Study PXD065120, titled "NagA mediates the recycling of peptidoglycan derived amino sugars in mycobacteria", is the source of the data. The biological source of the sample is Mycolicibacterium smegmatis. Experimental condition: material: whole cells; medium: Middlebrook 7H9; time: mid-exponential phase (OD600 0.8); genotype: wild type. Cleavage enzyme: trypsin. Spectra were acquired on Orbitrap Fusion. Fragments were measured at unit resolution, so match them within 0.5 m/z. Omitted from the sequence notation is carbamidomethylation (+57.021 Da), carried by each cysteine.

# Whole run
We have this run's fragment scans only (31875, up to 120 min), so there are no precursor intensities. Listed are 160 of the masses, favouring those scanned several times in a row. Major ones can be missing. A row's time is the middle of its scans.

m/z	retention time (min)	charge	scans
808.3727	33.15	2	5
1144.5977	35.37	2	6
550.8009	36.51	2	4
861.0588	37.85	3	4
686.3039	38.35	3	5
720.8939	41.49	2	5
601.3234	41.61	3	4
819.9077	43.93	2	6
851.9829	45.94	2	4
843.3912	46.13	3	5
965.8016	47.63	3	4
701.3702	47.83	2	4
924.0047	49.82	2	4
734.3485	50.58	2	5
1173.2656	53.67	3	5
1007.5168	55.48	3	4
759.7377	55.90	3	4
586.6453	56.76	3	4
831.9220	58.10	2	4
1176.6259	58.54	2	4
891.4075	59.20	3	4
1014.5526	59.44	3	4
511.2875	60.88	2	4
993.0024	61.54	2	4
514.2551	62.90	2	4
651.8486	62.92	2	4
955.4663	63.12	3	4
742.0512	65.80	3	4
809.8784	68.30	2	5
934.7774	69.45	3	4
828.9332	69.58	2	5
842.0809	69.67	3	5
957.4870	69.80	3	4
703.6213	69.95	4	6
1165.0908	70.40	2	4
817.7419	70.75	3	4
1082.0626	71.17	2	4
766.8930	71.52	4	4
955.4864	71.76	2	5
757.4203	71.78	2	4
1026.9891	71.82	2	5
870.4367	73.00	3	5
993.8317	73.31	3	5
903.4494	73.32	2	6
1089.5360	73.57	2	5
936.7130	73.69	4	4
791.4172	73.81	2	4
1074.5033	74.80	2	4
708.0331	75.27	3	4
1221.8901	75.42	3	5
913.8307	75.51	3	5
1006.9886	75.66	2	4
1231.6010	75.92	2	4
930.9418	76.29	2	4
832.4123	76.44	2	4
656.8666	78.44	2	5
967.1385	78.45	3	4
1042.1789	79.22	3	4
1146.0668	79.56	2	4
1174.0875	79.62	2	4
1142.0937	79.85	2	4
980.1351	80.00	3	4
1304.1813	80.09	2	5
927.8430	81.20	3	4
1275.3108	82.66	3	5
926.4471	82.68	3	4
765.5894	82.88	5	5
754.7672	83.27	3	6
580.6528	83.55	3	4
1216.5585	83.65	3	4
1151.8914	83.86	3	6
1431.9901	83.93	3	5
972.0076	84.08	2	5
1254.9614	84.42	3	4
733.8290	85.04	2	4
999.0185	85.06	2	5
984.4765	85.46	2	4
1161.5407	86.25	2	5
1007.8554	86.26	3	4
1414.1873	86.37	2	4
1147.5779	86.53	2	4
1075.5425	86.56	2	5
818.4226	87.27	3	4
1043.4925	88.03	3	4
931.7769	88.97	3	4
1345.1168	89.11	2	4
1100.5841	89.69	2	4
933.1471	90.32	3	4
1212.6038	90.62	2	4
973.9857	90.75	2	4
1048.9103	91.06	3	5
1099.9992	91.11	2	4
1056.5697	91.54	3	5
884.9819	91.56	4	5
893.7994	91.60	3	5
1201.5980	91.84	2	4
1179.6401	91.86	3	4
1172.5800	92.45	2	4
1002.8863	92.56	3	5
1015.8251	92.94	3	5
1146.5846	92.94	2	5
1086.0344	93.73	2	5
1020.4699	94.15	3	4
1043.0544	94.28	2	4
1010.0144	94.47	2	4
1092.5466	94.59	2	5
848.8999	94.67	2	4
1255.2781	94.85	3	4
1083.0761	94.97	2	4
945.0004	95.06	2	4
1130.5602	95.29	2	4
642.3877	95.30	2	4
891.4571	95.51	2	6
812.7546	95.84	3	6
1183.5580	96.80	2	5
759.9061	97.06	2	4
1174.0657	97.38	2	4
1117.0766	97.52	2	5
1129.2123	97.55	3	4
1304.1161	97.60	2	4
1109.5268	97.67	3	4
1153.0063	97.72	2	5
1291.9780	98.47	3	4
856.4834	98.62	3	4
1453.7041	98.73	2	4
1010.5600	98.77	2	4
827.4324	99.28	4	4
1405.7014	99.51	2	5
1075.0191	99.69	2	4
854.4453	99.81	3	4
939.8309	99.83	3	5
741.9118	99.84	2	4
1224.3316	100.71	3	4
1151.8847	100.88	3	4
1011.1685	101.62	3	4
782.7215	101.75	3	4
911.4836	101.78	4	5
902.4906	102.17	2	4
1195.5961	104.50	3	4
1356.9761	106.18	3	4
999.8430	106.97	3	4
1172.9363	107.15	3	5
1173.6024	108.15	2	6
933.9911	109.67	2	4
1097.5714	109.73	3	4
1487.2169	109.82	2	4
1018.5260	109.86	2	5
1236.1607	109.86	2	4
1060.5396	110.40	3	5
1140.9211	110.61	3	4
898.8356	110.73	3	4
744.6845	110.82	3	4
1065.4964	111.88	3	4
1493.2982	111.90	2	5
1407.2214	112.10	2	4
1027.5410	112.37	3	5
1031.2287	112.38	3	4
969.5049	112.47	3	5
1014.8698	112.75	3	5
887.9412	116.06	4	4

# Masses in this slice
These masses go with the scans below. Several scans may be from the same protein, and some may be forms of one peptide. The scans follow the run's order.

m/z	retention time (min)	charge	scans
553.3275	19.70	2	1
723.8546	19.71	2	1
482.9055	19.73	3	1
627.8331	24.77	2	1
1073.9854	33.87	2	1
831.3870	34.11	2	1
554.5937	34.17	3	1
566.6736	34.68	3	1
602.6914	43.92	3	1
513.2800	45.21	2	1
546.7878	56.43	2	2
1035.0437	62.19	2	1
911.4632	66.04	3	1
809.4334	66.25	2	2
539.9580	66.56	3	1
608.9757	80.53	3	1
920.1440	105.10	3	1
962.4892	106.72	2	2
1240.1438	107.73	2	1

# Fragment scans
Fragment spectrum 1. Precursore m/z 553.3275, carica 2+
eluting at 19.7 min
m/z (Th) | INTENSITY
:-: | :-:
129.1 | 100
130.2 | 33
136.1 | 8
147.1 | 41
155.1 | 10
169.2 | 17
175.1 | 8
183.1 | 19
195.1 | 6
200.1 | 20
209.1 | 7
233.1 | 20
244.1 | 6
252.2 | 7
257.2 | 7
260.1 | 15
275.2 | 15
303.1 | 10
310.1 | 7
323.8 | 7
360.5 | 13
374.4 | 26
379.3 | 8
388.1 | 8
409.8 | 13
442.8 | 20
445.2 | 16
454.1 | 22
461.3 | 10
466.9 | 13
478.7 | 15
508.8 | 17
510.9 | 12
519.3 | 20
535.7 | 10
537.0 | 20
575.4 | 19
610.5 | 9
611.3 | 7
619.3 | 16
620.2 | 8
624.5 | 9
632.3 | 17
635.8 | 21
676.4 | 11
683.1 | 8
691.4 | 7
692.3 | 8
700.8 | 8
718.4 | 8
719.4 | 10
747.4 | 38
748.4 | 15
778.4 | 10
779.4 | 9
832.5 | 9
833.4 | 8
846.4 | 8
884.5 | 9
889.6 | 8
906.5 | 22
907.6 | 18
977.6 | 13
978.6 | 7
Peaks accounted for: y1-H2O (129.1) | y1 (147.1) | y8 (906.5) | b2 (200.1) | b2-NH3 (183.1) | b6 (619.3) | y2 (275.2) | y5 (624.5) | y7-NH3 (832.5) | b6 M+1 (620.2) | b7 (718.4) | y8-NH3 (889.6)
Rank 1: AQGPQHVIKK (low, 55%) or KAQGPQHVIK (very low, 30%)
More than one sequence is compatible with the scan.
Protein: Geranylgeranyl reductase (MSMEI_0998, I7G7T9), if the peptide is right

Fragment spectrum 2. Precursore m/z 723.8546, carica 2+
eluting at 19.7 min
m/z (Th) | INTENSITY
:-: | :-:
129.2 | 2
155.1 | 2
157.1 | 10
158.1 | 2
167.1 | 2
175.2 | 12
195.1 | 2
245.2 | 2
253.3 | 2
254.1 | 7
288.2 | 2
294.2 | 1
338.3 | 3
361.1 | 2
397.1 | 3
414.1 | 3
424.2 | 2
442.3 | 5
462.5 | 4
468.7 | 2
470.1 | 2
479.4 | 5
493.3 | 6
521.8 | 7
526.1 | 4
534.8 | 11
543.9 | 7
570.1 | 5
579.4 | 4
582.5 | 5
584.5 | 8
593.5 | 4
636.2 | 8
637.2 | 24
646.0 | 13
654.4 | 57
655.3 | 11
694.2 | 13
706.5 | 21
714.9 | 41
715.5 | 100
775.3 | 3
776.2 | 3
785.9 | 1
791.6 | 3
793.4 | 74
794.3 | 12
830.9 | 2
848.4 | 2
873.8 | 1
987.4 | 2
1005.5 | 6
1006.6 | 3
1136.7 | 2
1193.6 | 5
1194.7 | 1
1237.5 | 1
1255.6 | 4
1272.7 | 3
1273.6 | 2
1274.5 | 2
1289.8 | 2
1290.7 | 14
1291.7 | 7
Peaks accounted for: y7 (793.4) | b6 (654.4) | p-H2O(2+) (714.9) | y12 (1290.7) | y12(2+) (646.0) | y1 (175.2) | y7 M+1 (794.3) | b10-H2O(2+) (534.8) | b6 M+1 (655.3) | y1-H2O (157.1) | b6-H2O (636.2) | y12 M+1 (1291.7) | b2 (254.1) | b9(2+) (493.3) | y9 (1005.5) | y5-NH3 (582.5) | y11 (1193.6) | b4 (442.3) | y4 (462.5) | b12-NH3 (1255.6) | y9 M+1 (1006.6) | a1 (129.2) | b8 (848.4) | y2-NH3 (245.2) | b3-NH3 (294.2) | y11 M+1 (1194.7)
Rank 1: RPGMPDHGHTVSR (very high, 99%)
Protein: Geranylgeranyl reductase (MSMEI_0998, I7G7T9)

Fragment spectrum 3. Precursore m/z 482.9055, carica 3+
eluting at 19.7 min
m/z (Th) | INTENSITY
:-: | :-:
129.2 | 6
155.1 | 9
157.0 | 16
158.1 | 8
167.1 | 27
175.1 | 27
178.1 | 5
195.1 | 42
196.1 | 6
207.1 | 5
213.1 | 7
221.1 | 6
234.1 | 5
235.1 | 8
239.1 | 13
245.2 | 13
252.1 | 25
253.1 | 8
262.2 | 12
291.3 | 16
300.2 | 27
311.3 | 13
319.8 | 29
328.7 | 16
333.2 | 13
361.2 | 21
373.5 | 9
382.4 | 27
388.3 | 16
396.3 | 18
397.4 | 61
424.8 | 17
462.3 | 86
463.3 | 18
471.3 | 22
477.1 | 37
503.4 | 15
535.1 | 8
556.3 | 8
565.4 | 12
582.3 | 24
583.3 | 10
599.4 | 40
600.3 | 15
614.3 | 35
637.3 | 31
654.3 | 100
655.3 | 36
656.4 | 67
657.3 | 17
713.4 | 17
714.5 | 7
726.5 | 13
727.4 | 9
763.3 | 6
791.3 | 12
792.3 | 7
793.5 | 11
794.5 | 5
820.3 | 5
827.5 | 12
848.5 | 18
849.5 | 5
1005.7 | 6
Same neutral mass as scan 2, at another charge and at about the same time. The peaks in common include scan 2's b6, b8, y1, y4, y7 and y9.
Peaks accounted for: b6 (654.3) | y4 (462.3) | y6 (656.4) | y7(2+) (397.4) | y5 (599.4) | p-H2O(3+) (477.1) | b6 M+1 (655.3) | b12(2+) (637.3) | y5(2+) (300.2) | y1 (175.1) | y5-NH3 (582.3) | y3 (361.2) | b7(2+) (396.3) | b8 (848.5) | y4 M+1 (463.3) | b8(2+) (424.8) | y6 M+1 (657.3) | y1-H2O (157.0) | y6(2+) (328.7) | y5 M+1 (600.3) | y9(2+) (503.4) | y2-NH3 (245.2) | b3 (311.3) | b7 (791.3) | y2 (262.2) | y7 (793.5) | y5-NH3 M+1 (583.3) | b7 M+1 (792.3) | y9 (1005.7) | a1 (129.2) | b8 M+1 (849.5) | y7 M+1 (794.5)
Rank 1: RPGMPDHGHTVSR (very high, 99%)
Protein: Geranylgeranyl reductase (MSMEI_0998, I7G7T9)

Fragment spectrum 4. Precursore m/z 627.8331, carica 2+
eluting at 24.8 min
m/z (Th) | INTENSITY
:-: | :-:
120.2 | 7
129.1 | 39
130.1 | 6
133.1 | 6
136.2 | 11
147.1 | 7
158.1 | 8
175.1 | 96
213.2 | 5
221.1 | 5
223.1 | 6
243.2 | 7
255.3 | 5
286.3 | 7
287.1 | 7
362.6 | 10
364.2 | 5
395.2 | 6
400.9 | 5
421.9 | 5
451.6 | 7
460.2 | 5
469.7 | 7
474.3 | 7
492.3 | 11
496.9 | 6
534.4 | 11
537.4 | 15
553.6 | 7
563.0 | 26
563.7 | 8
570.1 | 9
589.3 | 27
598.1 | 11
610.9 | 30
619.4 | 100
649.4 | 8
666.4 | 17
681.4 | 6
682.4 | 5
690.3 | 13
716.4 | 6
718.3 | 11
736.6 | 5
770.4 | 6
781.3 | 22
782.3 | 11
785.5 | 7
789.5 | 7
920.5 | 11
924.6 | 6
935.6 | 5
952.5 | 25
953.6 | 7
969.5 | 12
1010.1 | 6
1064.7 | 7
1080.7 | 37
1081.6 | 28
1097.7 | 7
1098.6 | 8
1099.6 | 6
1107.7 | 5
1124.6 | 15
Peaks accounted for: y1 (175.1) | b9 (1080.7) | b9 M+1 (1081.6) | b5 (589.3) | b8 (952.5) | y6 (781.3) | y5 (666.4) | y9-NH3 (1124.6) | y4 (537.4) | b6 (718.3) | y6 M+1 (782.3) | y7-NH3 (920.5) | imm. Y (136.2) | y5-NH3 (649.4) | y1-NH3 (158.1) | imm. F (120.2) | b7 (789.5) | b4 (474.3) | b8 M+1 (953.6)
Rank 1: IGFRDEAYKR (very high, 99%)
Protein: Signal peptide peptidase SppA, 67K type (sppA, A0QSH0)

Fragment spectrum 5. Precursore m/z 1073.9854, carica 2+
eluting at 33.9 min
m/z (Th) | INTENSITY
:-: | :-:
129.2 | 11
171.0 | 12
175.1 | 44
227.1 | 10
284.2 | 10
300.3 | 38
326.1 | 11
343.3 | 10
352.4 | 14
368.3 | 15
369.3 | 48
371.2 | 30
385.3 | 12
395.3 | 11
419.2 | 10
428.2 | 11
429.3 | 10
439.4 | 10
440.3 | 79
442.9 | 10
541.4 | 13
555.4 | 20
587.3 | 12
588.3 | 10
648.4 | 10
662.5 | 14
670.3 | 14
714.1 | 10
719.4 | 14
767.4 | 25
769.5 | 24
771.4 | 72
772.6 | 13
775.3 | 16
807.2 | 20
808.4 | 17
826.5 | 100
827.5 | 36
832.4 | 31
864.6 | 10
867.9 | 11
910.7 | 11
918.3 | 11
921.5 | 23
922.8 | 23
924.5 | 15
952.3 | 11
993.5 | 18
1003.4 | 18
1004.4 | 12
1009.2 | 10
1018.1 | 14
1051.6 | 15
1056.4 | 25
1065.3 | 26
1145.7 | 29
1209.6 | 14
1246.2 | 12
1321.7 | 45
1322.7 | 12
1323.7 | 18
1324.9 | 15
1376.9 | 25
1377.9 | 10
Peaks accounted for: y4 (440.3) | y3 (369.3) | y1 (175.1) | b3 (300.3) | y16(2+) (832.4) | p-H2O(2+) (1065.3) | b10-NH3 (921.5) | y5 (555.4) | y9 (993.5) | y12 (1323.7) | y18(2+) (924.5) | y12(2+) (662.5) | y6 (670.3) | y11 (1209.6) | b6 (541.4) | a4 (385.3) | y17(2+) (867.9) | b4-H2O (395.3)
Rank 1: IGELAGGPENTDADHDDAPPR (very high, 99%)
Protein: Signal peptide peptidase SppA, 67K type (sppA, A0QSH0)

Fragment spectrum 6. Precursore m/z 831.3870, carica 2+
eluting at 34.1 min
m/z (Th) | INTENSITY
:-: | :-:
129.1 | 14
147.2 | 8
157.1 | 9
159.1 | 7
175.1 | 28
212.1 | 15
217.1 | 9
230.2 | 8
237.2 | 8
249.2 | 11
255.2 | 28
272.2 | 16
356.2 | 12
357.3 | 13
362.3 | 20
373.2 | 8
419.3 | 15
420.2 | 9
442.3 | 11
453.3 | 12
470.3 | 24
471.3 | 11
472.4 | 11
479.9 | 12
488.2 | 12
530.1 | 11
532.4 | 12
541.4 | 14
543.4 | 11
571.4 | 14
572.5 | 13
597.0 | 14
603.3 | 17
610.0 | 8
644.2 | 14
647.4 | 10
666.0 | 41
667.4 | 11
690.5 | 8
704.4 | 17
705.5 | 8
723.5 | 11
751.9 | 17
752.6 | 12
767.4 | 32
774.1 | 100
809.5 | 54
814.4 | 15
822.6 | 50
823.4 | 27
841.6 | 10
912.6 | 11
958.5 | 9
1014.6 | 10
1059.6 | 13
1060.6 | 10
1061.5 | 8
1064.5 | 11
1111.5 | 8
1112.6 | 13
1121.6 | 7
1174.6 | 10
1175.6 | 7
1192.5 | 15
Peaks accounted for: y13(2+) (774.1) | p-H2O(2+) (822.6) | y11(2+) (666.0) | y2-NH3 (255.2) | y1 (175.1) | y4 (470.3) | y6 (704.4) | b5 (603.3) | y2 (272.2) | b10 (1192.5) | y5 (541.4) | b10(2+) (597.0) | y9 (1059.6) | y3-NH3 (356.2) | y4-NH3 (453.3) | b4 (488.2) | y8 (912.6) | y12(2+) (723.5) | y9 M+1 (1060.6) | y10 (1174.6) | y1-H2O (157.1) | b2 (217.1) | b8 (958.5) | y3 (373.2) | y6 M+1 (705.5) | b9 (1121.6)
Rank 1: DTDRDFAHYAPTPR (very high, 99%)
Protein: Pirin domain protein (MSMEG_0049, A0QNH9)

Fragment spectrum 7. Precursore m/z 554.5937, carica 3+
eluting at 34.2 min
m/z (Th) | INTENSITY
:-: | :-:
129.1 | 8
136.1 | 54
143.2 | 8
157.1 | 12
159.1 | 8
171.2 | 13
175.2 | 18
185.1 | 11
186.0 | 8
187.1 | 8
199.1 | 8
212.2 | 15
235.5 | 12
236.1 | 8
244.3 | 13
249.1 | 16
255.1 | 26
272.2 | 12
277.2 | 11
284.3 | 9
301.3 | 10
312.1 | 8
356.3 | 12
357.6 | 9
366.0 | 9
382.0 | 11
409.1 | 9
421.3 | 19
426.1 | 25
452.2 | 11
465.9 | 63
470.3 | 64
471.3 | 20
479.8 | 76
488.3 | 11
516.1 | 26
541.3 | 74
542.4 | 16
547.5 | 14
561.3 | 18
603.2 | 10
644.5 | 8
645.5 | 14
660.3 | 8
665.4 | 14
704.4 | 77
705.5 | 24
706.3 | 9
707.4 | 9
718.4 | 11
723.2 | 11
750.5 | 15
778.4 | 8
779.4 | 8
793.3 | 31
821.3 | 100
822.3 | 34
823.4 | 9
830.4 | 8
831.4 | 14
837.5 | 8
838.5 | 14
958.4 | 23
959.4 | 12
Same neutral mass as scan 6, at another charge and at about the same time. Recurring here: scan 6's b4, b5, b8, y1, y2, y4, y5 and y6.
Peaks accounted for: b7 (821.3) | y6 (704.4) | b8(2+) (479.8) | y5 (541.3) | y4 (470.3) | imm. Y (136.1) | b7 M+1 (822.3) | y6 M+1 (705.5) | b8 (958.4) | y4 M+1 (471.3) | y7(2+) (421.3) | y1 (175.2) | b9(2+) (561.3) | y5 M+1 (542.4) | b11(2+) (645.5) | y3-NH3 (356.3) | b8 M+1 (959.4) | y2 (272.2) | b4 (488.3) | b5 (603.2) | b2-H2O (199.1) | y3(2+) (187.1)
Rank 1: DTDRDFAHYAPTPR (very high, 99%)
Protein: Pirin domain protein (MSMEG_0049, A0QNH9)

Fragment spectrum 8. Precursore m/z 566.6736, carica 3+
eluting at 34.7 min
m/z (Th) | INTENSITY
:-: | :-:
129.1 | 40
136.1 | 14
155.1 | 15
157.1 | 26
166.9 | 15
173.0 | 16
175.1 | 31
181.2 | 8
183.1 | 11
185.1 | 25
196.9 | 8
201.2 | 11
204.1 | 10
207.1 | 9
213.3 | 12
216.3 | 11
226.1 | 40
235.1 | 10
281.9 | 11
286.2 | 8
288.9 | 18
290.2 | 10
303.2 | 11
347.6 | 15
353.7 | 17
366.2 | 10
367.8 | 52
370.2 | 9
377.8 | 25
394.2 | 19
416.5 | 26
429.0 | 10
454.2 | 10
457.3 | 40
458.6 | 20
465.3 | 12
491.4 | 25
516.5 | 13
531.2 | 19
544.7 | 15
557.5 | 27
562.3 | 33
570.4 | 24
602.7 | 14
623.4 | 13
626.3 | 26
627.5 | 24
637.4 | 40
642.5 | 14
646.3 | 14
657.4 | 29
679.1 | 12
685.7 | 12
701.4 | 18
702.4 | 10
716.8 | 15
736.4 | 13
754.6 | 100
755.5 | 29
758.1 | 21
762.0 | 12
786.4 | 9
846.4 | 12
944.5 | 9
Peaks accounted for: y7 (754.6) | b8(2+) (367.8) | b7 (637.4) | y4 (457.3) | y1-H2O (129.1) | y6 (657.4) | y7 M+1 (755.5) | b9(2+) (416.5) | y5 (570.4) | b2-H2O (155.1) | y7-H2O (736.4) | y2 (303.2) | b10 (944.5)
Rank 1: ATAPKPAPPLPSLPGRK (very high, 99%)
Protein: Signal peptide peptidase SppA, 67K type (sppA, A0QSH0)

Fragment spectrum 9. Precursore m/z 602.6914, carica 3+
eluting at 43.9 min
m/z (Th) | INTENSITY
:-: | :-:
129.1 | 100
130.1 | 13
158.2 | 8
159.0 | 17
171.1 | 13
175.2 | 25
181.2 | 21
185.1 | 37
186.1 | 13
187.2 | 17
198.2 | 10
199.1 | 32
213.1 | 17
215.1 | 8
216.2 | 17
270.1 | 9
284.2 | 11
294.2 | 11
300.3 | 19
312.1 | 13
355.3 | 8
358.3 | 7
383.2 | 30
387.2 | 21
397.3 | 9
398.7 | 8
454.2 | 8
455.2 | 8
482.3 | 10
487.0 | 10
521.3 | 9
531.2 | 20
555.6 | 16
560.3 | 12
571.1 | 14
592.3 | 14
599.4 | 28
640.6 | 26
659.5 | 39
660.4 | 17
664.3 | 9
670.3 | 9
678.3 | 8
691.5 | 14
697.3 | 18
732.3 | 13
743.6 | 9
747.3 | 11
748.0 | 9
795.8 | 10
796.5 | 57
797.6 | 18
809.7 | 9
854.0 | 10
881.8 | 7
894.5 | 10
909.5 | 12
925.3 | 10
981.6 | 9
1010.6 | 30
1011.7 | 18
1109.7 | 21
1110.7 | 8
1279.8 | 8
Peaks accounted for: y8 or b8 (796.5) | y7 (659.5) | b2-NH3 (199.1) | b11(3+) (383.2) | y10 (1010.6) | y13(2+) (640.6) | y1 (175.2) | y11 (1109.7) | y16(3+) or y5 (531.2) | y10 M+1 (1011.7) | y7 M+1 (660.4) | b2 (216.2) | y11(2+) (555.6) | y9 (909.5) | b2-H2O (198.2) | b4-NH3 (397.3) | y2-NH3 (215.1) | y13 (1279.8) | y1-NH3 (158.2) | y11 M+1 (1110.7)
Rank 1: SKPTIAVVTLHGAIVSGR (very high, 98%)
Protein: Signal peptide peptidase SppA, 67K type (sppA, A0QSH0)

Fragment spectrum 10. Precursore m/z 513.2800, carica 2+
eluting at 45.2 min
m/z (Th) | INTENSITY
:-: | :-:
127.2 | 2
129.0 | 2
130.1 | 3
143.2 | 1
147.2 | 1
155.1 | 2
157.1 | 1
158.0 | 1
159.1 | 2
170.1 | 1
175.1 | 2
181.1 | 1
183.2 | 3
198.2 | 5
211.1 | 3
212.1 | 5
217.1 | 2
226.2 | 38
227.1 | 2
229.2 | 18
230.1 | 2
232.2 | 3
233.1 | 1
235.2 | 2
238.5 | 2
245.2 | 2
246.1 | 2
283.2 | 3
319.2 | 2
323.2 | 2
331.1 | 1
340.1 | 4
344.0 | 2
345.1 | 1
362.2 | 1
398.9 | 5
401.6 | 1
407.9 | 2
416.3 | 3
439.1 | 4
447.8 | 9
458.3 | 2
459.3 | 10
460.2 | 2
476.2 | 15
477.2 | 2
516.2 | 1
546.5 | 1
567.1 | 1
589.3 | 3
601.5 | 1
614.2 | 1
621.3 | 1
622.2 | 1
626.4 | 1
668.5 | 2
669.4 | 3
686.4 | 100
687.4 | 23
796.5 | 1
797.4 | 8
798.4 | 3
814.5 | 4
Peaks accounted for: y6 (686.4) | y6 M+1 (687.4) | y4 (476.2) | y4-NH3 (459.3) | y7-NH3 (797.4) | b3 (212.1) | b4 (340.1) | y7 (814.5) | y5 (589.3) | y7-NH3 M+1 (798.4) | y6-NH3 (669.4) | y2 (232.2) | y1 (175.1) | b4-NH3 (323.2) | y4 M+1 (477.2) | y4-NH3 M+1 (460.2)
Rank 1: GGPQPLPFGR (very high, 99%)
Protein: Signal peptide peptidase SppA, 67K type (sppA, A0QSH0)

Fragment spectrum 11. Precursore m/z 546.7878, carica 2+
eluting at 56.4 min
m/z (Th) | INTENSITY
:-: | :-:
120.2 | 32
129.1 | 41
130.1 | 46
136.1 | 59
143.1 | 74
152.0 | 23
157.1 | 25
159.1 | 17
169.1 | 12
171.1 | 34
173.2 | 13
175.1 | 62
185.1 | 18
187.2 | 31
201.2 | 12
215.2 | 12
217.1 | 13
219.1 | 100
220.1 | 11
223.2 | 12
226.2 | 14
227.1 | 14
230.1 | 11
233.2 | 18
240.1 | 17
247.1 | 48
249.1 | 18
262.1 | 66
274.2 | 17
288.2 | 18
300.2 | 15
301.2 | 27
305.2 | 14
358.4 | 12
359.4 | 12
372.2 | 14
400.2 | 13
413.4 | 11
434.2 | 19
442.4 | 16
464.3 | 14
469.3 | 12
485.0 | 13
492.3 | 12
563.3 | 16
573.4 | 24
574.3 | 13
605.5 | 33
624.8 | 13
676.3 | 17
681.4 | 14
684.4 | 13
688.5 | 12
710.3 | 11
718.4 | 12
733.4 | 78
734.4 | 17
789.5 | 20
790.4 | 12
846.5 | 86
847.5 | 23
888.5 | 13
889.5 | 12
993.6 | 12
Peaks accounted for: a2 (219.1) | y8 (846.5) | y7 (733.4) | y2 (262.1) | y1 (175.1) | b2 (247.1) | imm. F (120.2) | y1-H2O (157.1) | y8 M+1 (847.5) | y4 (434.2) | y7 M+1 (734.4) | y6 (676.3) | y5(2+) (274.2) | y9 (993.6)
Rank 1: VFLGELGDSR (very high, 99%)
Protein: Pirin domain protein (MSMEG_0049, A0QNH9)

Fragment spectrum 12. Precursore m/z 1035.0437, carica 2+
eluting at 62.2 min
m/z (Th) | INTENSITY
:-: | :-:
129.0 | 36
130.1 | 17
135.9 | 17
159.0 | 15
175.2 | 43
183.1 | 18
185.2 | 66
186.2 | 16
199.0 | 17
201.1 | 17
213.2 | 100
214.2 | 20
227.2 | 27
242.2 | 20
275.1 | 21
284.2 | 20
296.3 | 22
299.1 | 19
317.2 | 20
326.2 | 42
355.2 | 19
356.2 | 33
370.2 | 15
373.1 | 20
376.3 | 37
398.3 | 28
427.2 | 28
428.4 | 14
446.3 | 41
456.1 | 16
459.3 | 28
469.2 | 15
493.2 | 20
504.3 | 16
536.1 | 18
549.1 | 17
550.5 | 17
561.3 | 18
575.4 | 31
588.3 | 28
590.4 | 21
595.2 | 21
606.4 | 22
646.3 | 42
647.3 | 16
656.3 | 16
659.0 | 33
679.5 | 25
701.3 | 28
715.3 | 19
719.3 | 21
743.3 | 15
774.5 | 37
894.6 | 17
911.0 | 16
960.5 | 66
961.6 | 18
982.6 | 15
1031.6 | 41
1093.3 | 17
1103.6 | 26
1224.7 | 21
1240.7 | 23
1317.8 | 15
Peaks accounted for: b2 (213.2) | y9 (960.5) | a2 (185.2) | y7 (646.3) | b3 (326.2) | y10 (1031.6) | y8 (774.5) | y4 (376.3) | y6 (575.4) | y3 (275.1) | y9 M+1 (961.6) | b7-H2O (550.5) | y7 M+1 (647.3) | y5 (504.3) | y14 (1317.8) | imm. W (159.0)
Rank 1: LVIAGGGPSGSAAAWQAAQTGAK (very high, 99%)
Protein: Geranylgeranyl reductase (MSMEI_0998, I7G7T9)

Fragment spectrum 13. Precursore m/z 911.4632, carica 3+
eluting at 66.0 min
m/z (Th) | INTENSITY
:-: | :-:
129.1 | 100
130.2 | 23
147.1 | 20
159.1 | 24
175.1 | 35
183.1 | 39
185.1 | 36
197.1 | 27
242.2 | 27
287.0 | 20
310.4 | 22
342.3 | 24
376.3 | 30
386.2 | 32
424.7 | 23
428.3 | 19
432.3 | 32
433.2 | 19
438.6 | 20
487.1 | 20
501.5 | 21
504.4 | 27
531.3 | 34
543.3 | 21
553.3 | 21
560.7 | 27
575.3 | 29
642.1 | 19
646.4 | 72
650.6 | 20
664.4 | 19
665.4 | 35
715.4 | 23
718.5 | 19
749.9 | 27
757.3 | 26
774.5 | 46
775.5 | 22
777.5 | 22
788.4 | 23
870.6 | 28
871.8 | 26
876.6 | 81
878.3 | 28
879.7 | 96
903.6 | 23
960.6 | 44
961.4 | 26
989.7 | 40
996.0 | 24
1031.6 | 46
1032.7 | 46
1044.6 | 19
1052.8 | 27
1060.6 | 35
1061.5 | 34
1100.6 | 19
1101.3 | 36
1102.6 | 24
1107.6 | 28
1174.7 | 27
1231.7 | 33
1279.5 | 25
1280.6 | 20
Relative to scan 12, this peptide measures about 663.29 Da heavier. Shared peaks include scan 12's y4, y5, y6, y7, y8, y9 and y10. Shifted by that mass: that scan's b2 to 876.6 (b7 here), b3 to 989.7 (b8 here).
Peaks accounted for: y1-H2O (129.1) | b7 (876.6) | y7 (646.4) | y10 (1031.6) | y8 (774.5) | y9 (960.6) | b8 (989.7) | b9 (1060.6) | b12 (1231.7) | b3 (386.2) | y4 (376.3) | y6 (575.3) | y5 (504.4) | b11 (1174.7) | y9 M+1 (961.4) | y11 (1102.6) | imm. W (159.1) | y8 M+1 (775.5) | b6 (777.5) | y1 (147.1) | b5 (664.4) | b10-NH3 (1100.6)
Rank 1: TQRYDLVIAGGGPSGSAAAWQAAQTGAK (very high, 99%)
Protein: Geranylgeranyl reductase (MSMEI_0998, I7G7T9)

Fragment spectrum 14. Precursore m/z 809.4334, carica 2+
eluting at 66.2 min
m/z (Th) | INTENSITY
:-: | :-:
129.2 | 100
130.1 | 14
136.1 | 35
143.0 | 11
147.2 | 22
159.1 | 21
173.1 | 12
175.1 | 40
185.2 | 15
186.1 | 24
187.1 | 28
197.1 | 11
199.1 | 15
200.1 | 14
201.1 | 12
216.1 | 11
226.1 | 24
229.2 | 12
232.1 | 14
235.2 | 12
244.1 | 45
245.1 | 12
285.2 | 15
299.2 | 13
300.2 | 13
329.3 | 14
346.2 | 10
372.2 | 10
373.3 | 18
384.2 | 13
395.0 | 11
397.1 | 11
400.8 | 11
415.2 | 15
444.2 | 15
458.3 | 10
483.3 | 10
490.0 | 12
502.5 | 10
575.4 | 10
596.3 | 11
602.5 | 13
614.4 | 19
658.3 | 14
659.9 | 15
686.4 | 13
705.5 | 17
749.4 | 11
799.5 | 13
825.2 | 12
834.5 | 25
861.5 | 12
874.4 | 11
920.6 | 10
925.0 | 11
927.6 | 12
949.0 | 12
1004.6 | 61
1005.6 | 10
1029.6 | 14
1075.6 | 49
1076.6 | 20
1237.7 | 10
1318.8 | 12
Peaks accounted for: y9 (1004.6) | y10 (1075.6) | y1 (175.1) | b2 (187.1) | y7 (834.5) | a2 (159.1) | y10 M+1 (1076.6) | b6 (614.4) | y6 (705.5) | b4 (415.2) | y12(2+) (659.9) | y11(2+) (602.5) | b3 (300.2) | y2-NH3 (229.2) | y12 (1318.8) | b4-H2O (397.1) | b6-H2O (596.3) | y9 M+1 (1005.6)
Rank 1: DALDKAGIEAQFIAR (very high, 99%)
Protein: Signal peptide peptidase SppA, 67K type (sppA, A0QSH0)

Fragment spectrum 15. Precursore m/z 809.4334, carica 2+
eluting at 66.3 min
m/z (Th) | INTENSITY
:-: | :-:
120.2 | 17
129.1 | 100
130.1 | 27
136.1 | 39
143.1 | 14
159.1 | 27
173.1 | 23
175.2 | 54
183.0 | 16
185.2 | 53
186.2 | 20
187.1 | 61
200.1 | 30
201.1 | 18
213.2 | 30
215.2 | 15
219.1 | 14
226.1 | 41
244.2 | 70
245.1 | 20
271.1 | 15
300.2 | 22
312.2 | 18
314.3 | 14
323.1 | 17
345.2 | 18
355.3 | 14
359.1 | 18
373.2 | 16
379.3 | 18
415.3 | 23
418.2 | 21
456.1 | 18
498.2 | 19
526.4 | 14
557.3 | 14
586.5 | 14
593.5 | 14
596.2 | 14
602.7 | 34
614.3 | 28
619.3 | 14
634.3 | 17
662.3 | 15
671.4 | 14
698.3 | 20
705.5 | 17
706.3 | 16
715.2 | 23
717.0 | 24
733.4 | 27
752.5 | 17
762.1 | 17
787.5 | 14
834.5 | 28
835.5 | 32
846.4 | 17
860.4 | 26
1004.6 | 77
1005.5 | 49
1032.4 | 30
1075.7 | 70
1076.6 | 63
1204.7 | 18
Same precursor as scan 14 and at about the same time. Recurring here: that scan's b4, b6, y1, y6, y7, y9, y10 and y11(2+).
Peaks accounted for: y9 (1004.6) | y10 (1075.7) | b2 (187.1) | y1 (175.2) | y9 M+1 (1005.5) | y11(2+) (602.7) | b6 (614.3) | y7 (834.5) | a2 (159.1) | b4 (415.3) | b3 (300.2) | imm. F (120.2) | y6 (705.5) | y5 (634.3) | b5-NH3 (526.4) | b7 (671.4)
Rank 1: DALDKAGIEAQFIAR (very high, 99%)
Protein: Signal peptide peptidase SppA, 67K type (sppA, A0QSH0)

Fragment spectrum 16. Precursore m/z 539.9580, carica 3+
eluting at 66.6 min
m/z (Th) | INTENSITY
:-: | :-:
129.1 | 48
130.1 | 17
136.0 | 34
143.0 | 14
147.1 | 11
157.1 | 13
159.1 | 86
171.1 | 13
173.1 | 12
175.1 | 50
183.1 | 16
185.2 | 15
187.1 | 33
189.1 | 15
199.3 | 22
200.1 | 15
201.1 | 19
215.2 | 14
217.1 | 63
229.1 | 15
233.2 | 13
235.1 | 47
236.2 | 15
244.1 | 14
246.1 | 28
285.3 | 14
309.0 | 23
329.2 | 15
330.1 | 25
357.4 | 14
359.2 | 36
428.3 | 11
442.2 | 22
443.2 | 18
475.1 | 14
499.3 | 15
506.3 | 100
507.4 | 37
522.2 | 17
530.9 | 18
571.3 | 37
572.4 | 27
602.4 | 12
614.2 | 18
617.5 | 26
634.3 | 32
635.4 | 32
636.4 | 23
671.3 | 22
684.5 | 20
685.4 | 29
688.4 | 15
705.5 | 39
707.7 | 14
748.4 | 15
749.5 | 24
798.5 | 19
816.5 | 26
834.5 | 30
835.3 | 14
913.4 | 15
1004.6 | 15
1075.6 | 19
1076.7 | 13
The same neutral mass as scan 14, in a different charge state and at about the same time. Recurring here: scan 14's b2, b6, y1, y6, y7, y9, y10 and y11(2+).
Peaks accounted for: y4 (506.3) | a2 (159.1) | y1 (175.1) | y6 (705.5) | y4 M+1 (507.4) | y3 (359.2) | b2 (187.1) | y5 (634.3) | y7 (834.5) | y2 (246.1) | b7 (671.3) | y10 (1075.6) | b6 (614.2) | y2-NH3 (229.1) | y6-NH3 (688.4) | b9 (913.4) | y9 (1004.6) | y7 M+1 (835.3) | y1-H2O (157.1) | y10 M+1 (1076.7) | y11(2+) (602.4)
Rank 1: DALDKAGIEAQFIAR (very high, 99%)
Protein: Signal peptide peptidase SppA, 67K type (sppA, A0QSH0)

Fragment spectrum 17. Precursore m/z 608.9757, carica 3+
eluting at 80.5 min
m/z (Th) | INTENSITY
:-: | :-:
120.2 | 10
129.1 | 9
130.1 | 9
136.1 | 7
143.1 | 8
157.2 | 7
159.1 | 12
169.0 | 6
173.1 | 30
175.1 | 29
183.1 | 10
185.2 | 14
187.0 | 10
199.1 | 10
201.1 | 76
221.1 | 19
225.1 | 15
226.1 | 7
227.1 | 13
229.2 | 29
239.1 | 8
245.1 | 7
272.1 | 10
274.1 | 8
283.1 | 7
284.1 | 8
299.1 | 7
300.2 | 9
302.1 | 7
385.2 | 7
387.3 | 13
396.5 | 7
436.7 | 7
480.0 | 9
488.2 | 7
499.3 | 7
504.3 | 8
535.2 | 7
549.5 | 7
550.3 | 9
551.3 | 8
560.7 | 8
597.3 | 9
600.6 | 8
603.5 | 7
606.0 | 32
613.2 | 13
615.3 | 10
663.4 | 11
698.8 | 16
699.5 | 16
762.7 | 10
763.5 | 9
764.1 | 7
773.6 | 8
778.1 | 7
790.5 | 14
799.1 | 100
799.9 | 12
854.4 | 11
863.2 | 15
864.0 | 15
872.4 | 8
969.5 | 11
Peaks accounted for: y13(2+) (799.1) | a2 (201.1) | y9(2+) (606.0) | y1 (175.1) | b2 (229.2) | y11(2+) (698.8) | y10(2+) (663.4) | imm. F (120.2) | a3 (272.1) | b6 (615.3) | b3 (300.2) | y4 (550.3) | y8(2+) (549.5) | y3-H2O (385.2) | y1-H2O (157.2) | imm. Y (136.1)
Rank 1: VEAEADLLYRDFVER (very high, 99%)
Protein: Signal peptide peptidase SppA, 67K type (sppA, A0QSH0)

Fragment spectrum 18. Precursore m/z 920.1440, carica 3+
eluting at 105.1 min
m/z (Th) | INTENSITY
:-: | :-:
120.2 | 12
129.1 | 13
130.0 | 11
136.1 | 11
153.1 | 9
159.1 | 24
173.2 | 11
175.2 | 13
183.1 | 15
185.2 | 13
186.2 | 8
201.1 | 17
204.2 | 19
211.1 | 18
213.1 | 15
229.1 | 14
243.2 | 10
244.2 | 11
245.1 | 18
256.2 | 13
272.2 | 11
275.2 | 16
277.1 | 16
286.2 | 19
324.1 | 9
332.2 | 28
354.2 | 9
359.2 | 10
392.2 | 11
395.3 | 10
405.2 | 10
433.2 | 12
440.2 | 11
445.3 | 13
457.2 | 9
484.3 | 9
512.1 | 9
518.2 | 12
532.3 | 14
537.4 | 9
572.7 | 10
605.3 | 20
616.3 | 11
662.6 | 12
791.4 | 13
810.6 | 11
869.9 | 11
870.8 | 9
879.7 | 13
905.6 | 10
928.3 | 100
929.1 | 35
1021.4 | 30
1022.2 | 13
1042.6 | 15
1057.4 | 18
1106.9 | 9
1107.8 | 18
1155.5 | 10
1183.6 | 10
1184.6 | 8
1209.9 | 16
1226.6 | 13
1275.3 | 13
Peaks accounted for: y18(2+) (928.3) | y19(2+) (1021.4) | y4 (332.2) | imm. W (159.1) | y2 (204.2) | b2 (211.1) | y3 (275.2) | a2 (183.1) | y6 (532.3) | y1-H2O (129.1) | y17(2+) (879.7) | y5 (445.3) | imm. F (120.2)
Rank 1: LPMGFTAWPPWRPGVLFTGDSLGAGK (high, 90%)
Protein: Geranylgeranyl reductase (MSMEI_0998, I7G7T9)

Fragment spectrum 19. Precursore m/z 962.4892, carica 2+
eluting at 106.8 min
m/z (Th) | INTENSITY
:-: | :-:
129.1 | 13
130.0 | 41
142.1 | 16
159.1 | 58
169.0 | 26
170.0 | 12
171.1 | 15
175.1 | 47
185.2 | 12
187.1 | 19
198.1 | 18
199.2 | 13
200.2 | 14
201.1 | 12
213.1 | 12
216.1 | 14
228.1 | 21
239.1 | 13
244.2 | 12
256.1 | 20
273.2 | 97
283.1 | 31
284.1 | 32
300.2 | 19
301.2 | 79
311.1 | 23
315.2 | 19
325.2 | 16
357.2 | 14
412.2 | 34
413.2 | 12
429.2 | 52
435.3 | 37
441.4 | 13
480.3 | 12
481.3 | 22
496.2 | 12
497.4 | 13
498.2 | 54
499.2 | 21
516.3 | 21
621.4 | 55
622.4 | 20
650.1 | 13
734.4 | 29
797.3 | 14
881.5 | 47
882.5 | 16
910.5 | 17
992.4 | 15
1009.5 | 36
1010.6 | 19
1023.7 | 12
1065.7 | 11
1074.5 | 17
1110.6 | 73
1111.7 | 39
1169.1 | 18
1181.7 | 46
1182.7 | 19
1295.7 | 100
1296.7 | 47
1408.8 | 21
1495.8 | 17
Peaks accounted for: y11 (1295.7) | a2 (273.2) | b2 (301.2) | y9 (1110.6) | imm. W (159.1) | y5 (621.4) | b4-H2O (498.2) | b3 (429.2) | y7 (881.5) | y11 M+1 (1296.7) | y1 (175.1) | y10 (1181.7) | y9 M+1 (1111.7) | y3 (435.3) | y8 (1009.5) | b3-NH3 (412.2) | b2-NH3 (284.1) | b2-H2O (283.1) | y6 (734.4) | b4 (516.3) | y12 (1408.8) | y5 M+1 (622.4) | y8 M+1 (1010.6) | y10 M+1 (1182.7) | y13 (1495.8) | y7 M+1 (882.5) | b7-NH3 (797.3) | b3-NH3 M+1 (413.2)
Rank 1: NWQSINATQFLGEFLR (very high, 99%)
Protein: Geranylgeranyl reductase (MSMEI_0998, I7G7T9)

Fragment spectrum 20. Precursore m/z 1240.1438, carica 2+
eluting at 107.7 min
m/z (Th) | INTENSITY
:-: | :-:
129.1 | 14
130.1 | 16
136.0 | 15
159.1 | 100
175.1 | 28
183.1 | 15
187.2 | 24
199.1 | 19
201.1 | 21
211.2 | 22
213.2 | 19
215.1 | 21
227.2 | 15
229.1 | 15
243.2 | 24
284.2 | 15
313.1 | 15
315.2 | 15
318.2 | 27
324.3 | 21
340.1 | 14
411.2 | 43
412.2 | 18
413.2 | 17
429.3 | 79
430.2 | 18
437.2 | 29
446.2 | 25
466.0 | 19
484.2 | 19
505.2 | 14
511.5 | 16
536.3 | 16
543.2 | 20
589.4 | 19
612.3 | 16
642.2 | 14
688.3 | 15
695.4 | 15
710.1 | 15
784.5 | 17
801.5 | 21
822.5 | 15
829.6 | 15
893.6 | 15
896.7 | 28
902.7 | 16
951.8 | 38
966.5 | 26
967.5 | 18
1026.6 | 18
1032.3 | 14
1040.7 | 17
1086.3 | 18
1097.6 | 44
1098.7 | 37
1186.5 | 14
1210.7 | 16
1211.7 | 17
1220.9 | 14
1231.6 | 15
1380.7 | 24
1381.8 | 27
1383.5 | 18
Peaks accounted for: imm. W (159.1) | b3 (429.3) | y10 (1097.6) | b3-H2O (411.2) | y19-H2O(2+) (951.8) | y10 M+1 (1098.7) | y18(2+) (896.7) | y1 (175.1) | y13 (1380.7) | b2 (243.2) | a2 (215.1) | y5-H2O (589.4) | b3 M+1 (430.2) | y9 (1040.7) | y11 (1210.7) | y4 (536.3) | b5 (688.3) | y7 (822.5) | y8 (893.6)
Rank 1: EIWMQPAGSVGLIGFATNATFLR (very high, 99%)
Protein: Signal peptide peptidase SppA, 67K type (sppA, A0QSH0)

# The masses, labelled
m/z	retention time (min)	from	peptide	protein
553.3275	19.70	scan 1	AQGPQHVIKK (uncertain)	Geranylgeranyl reductase (I7G7T9), if the peptide is right
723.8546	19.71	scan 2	RPGMPDHGHTVSR	Geranylgeranyl reductase (I7G7T9)
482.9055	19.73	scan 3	RPGMPDHGHTVSR	Geranylgeranyl reductase (I7G7T9)
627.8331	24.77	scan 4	IGFRDEAYKR	sppA
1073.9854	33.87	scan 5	IGELAGGPENTDADHDDAPPR	sppA
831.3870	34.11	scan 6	DTDRDFAHYAPTPR	Pirin domain protein (A0QNH9)
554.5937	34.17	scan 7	DTDRDFAHYAPTPR	Pirin domain protein (A0QNH9)
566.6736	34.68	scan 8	ATAPKPAPPLPSLPGRK	sppA
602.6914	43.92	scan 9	SKPTIAVVTLHGAIVSGR	sppA
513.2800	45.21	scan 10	GGPQPLPFGR	sppA
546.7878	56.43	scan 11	VFLGELGDSR	Pirin domain protein (A0QNH9)
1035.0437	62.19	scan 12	LVIAGGGPSGSAAAWQAAQTGAK	Geranylgeranyl reductase (I7G7T9)
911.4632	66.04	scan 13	TQRYDLVIAGGGPSGSAAAWQAAQTGAK	Geranylgeranyl reductase (I7G7T9)
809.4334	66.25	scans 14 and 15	DALDKAGIEAQFIAR	sppA
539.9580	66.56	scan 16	DALDKAGIEAQFIAR	sppA
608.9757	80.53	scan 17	VEAEADLLYRDFVER	sppA
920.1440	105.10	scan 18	LPMGFTAWPPWRPGVLFTGDSLGAGK	Geranylgeranyl reductase (I7G7T9)
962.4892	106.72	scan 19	NWQSINATQFLGEFLR	Geranylgeranyl reductase (I7G7T9)
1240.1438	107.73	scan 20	EIWMQPAGSVGLIGFATNATFLR	sppA

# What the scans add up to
- Scans 2, 3, 12, 13, 18 and 19: 5 peptides of Geranylgeranyl reductase (MSMEI_0998, I7G7T9). These scans cover residues 2-29, 89-101, 233-248 and 273-298 of its 395 residues. Scan 1 may belong here too.
- Scans 4, 5, 8, 9, 10, 14, 15, 16, 17 and 20: 8 peptides of Signal peptide peptidase SppA, 67K type (sppA, A0QSH0). These scans cover residues 134-171, 243-273, 282-326 and 460-474 of its 594 residues.
- Scans 6, 7 and 11: 2 peptides of Pirin domain protein (MSMEG_0049, A0QNH9). These scans cover residues 144-157 and 166-175 of its 321 residues.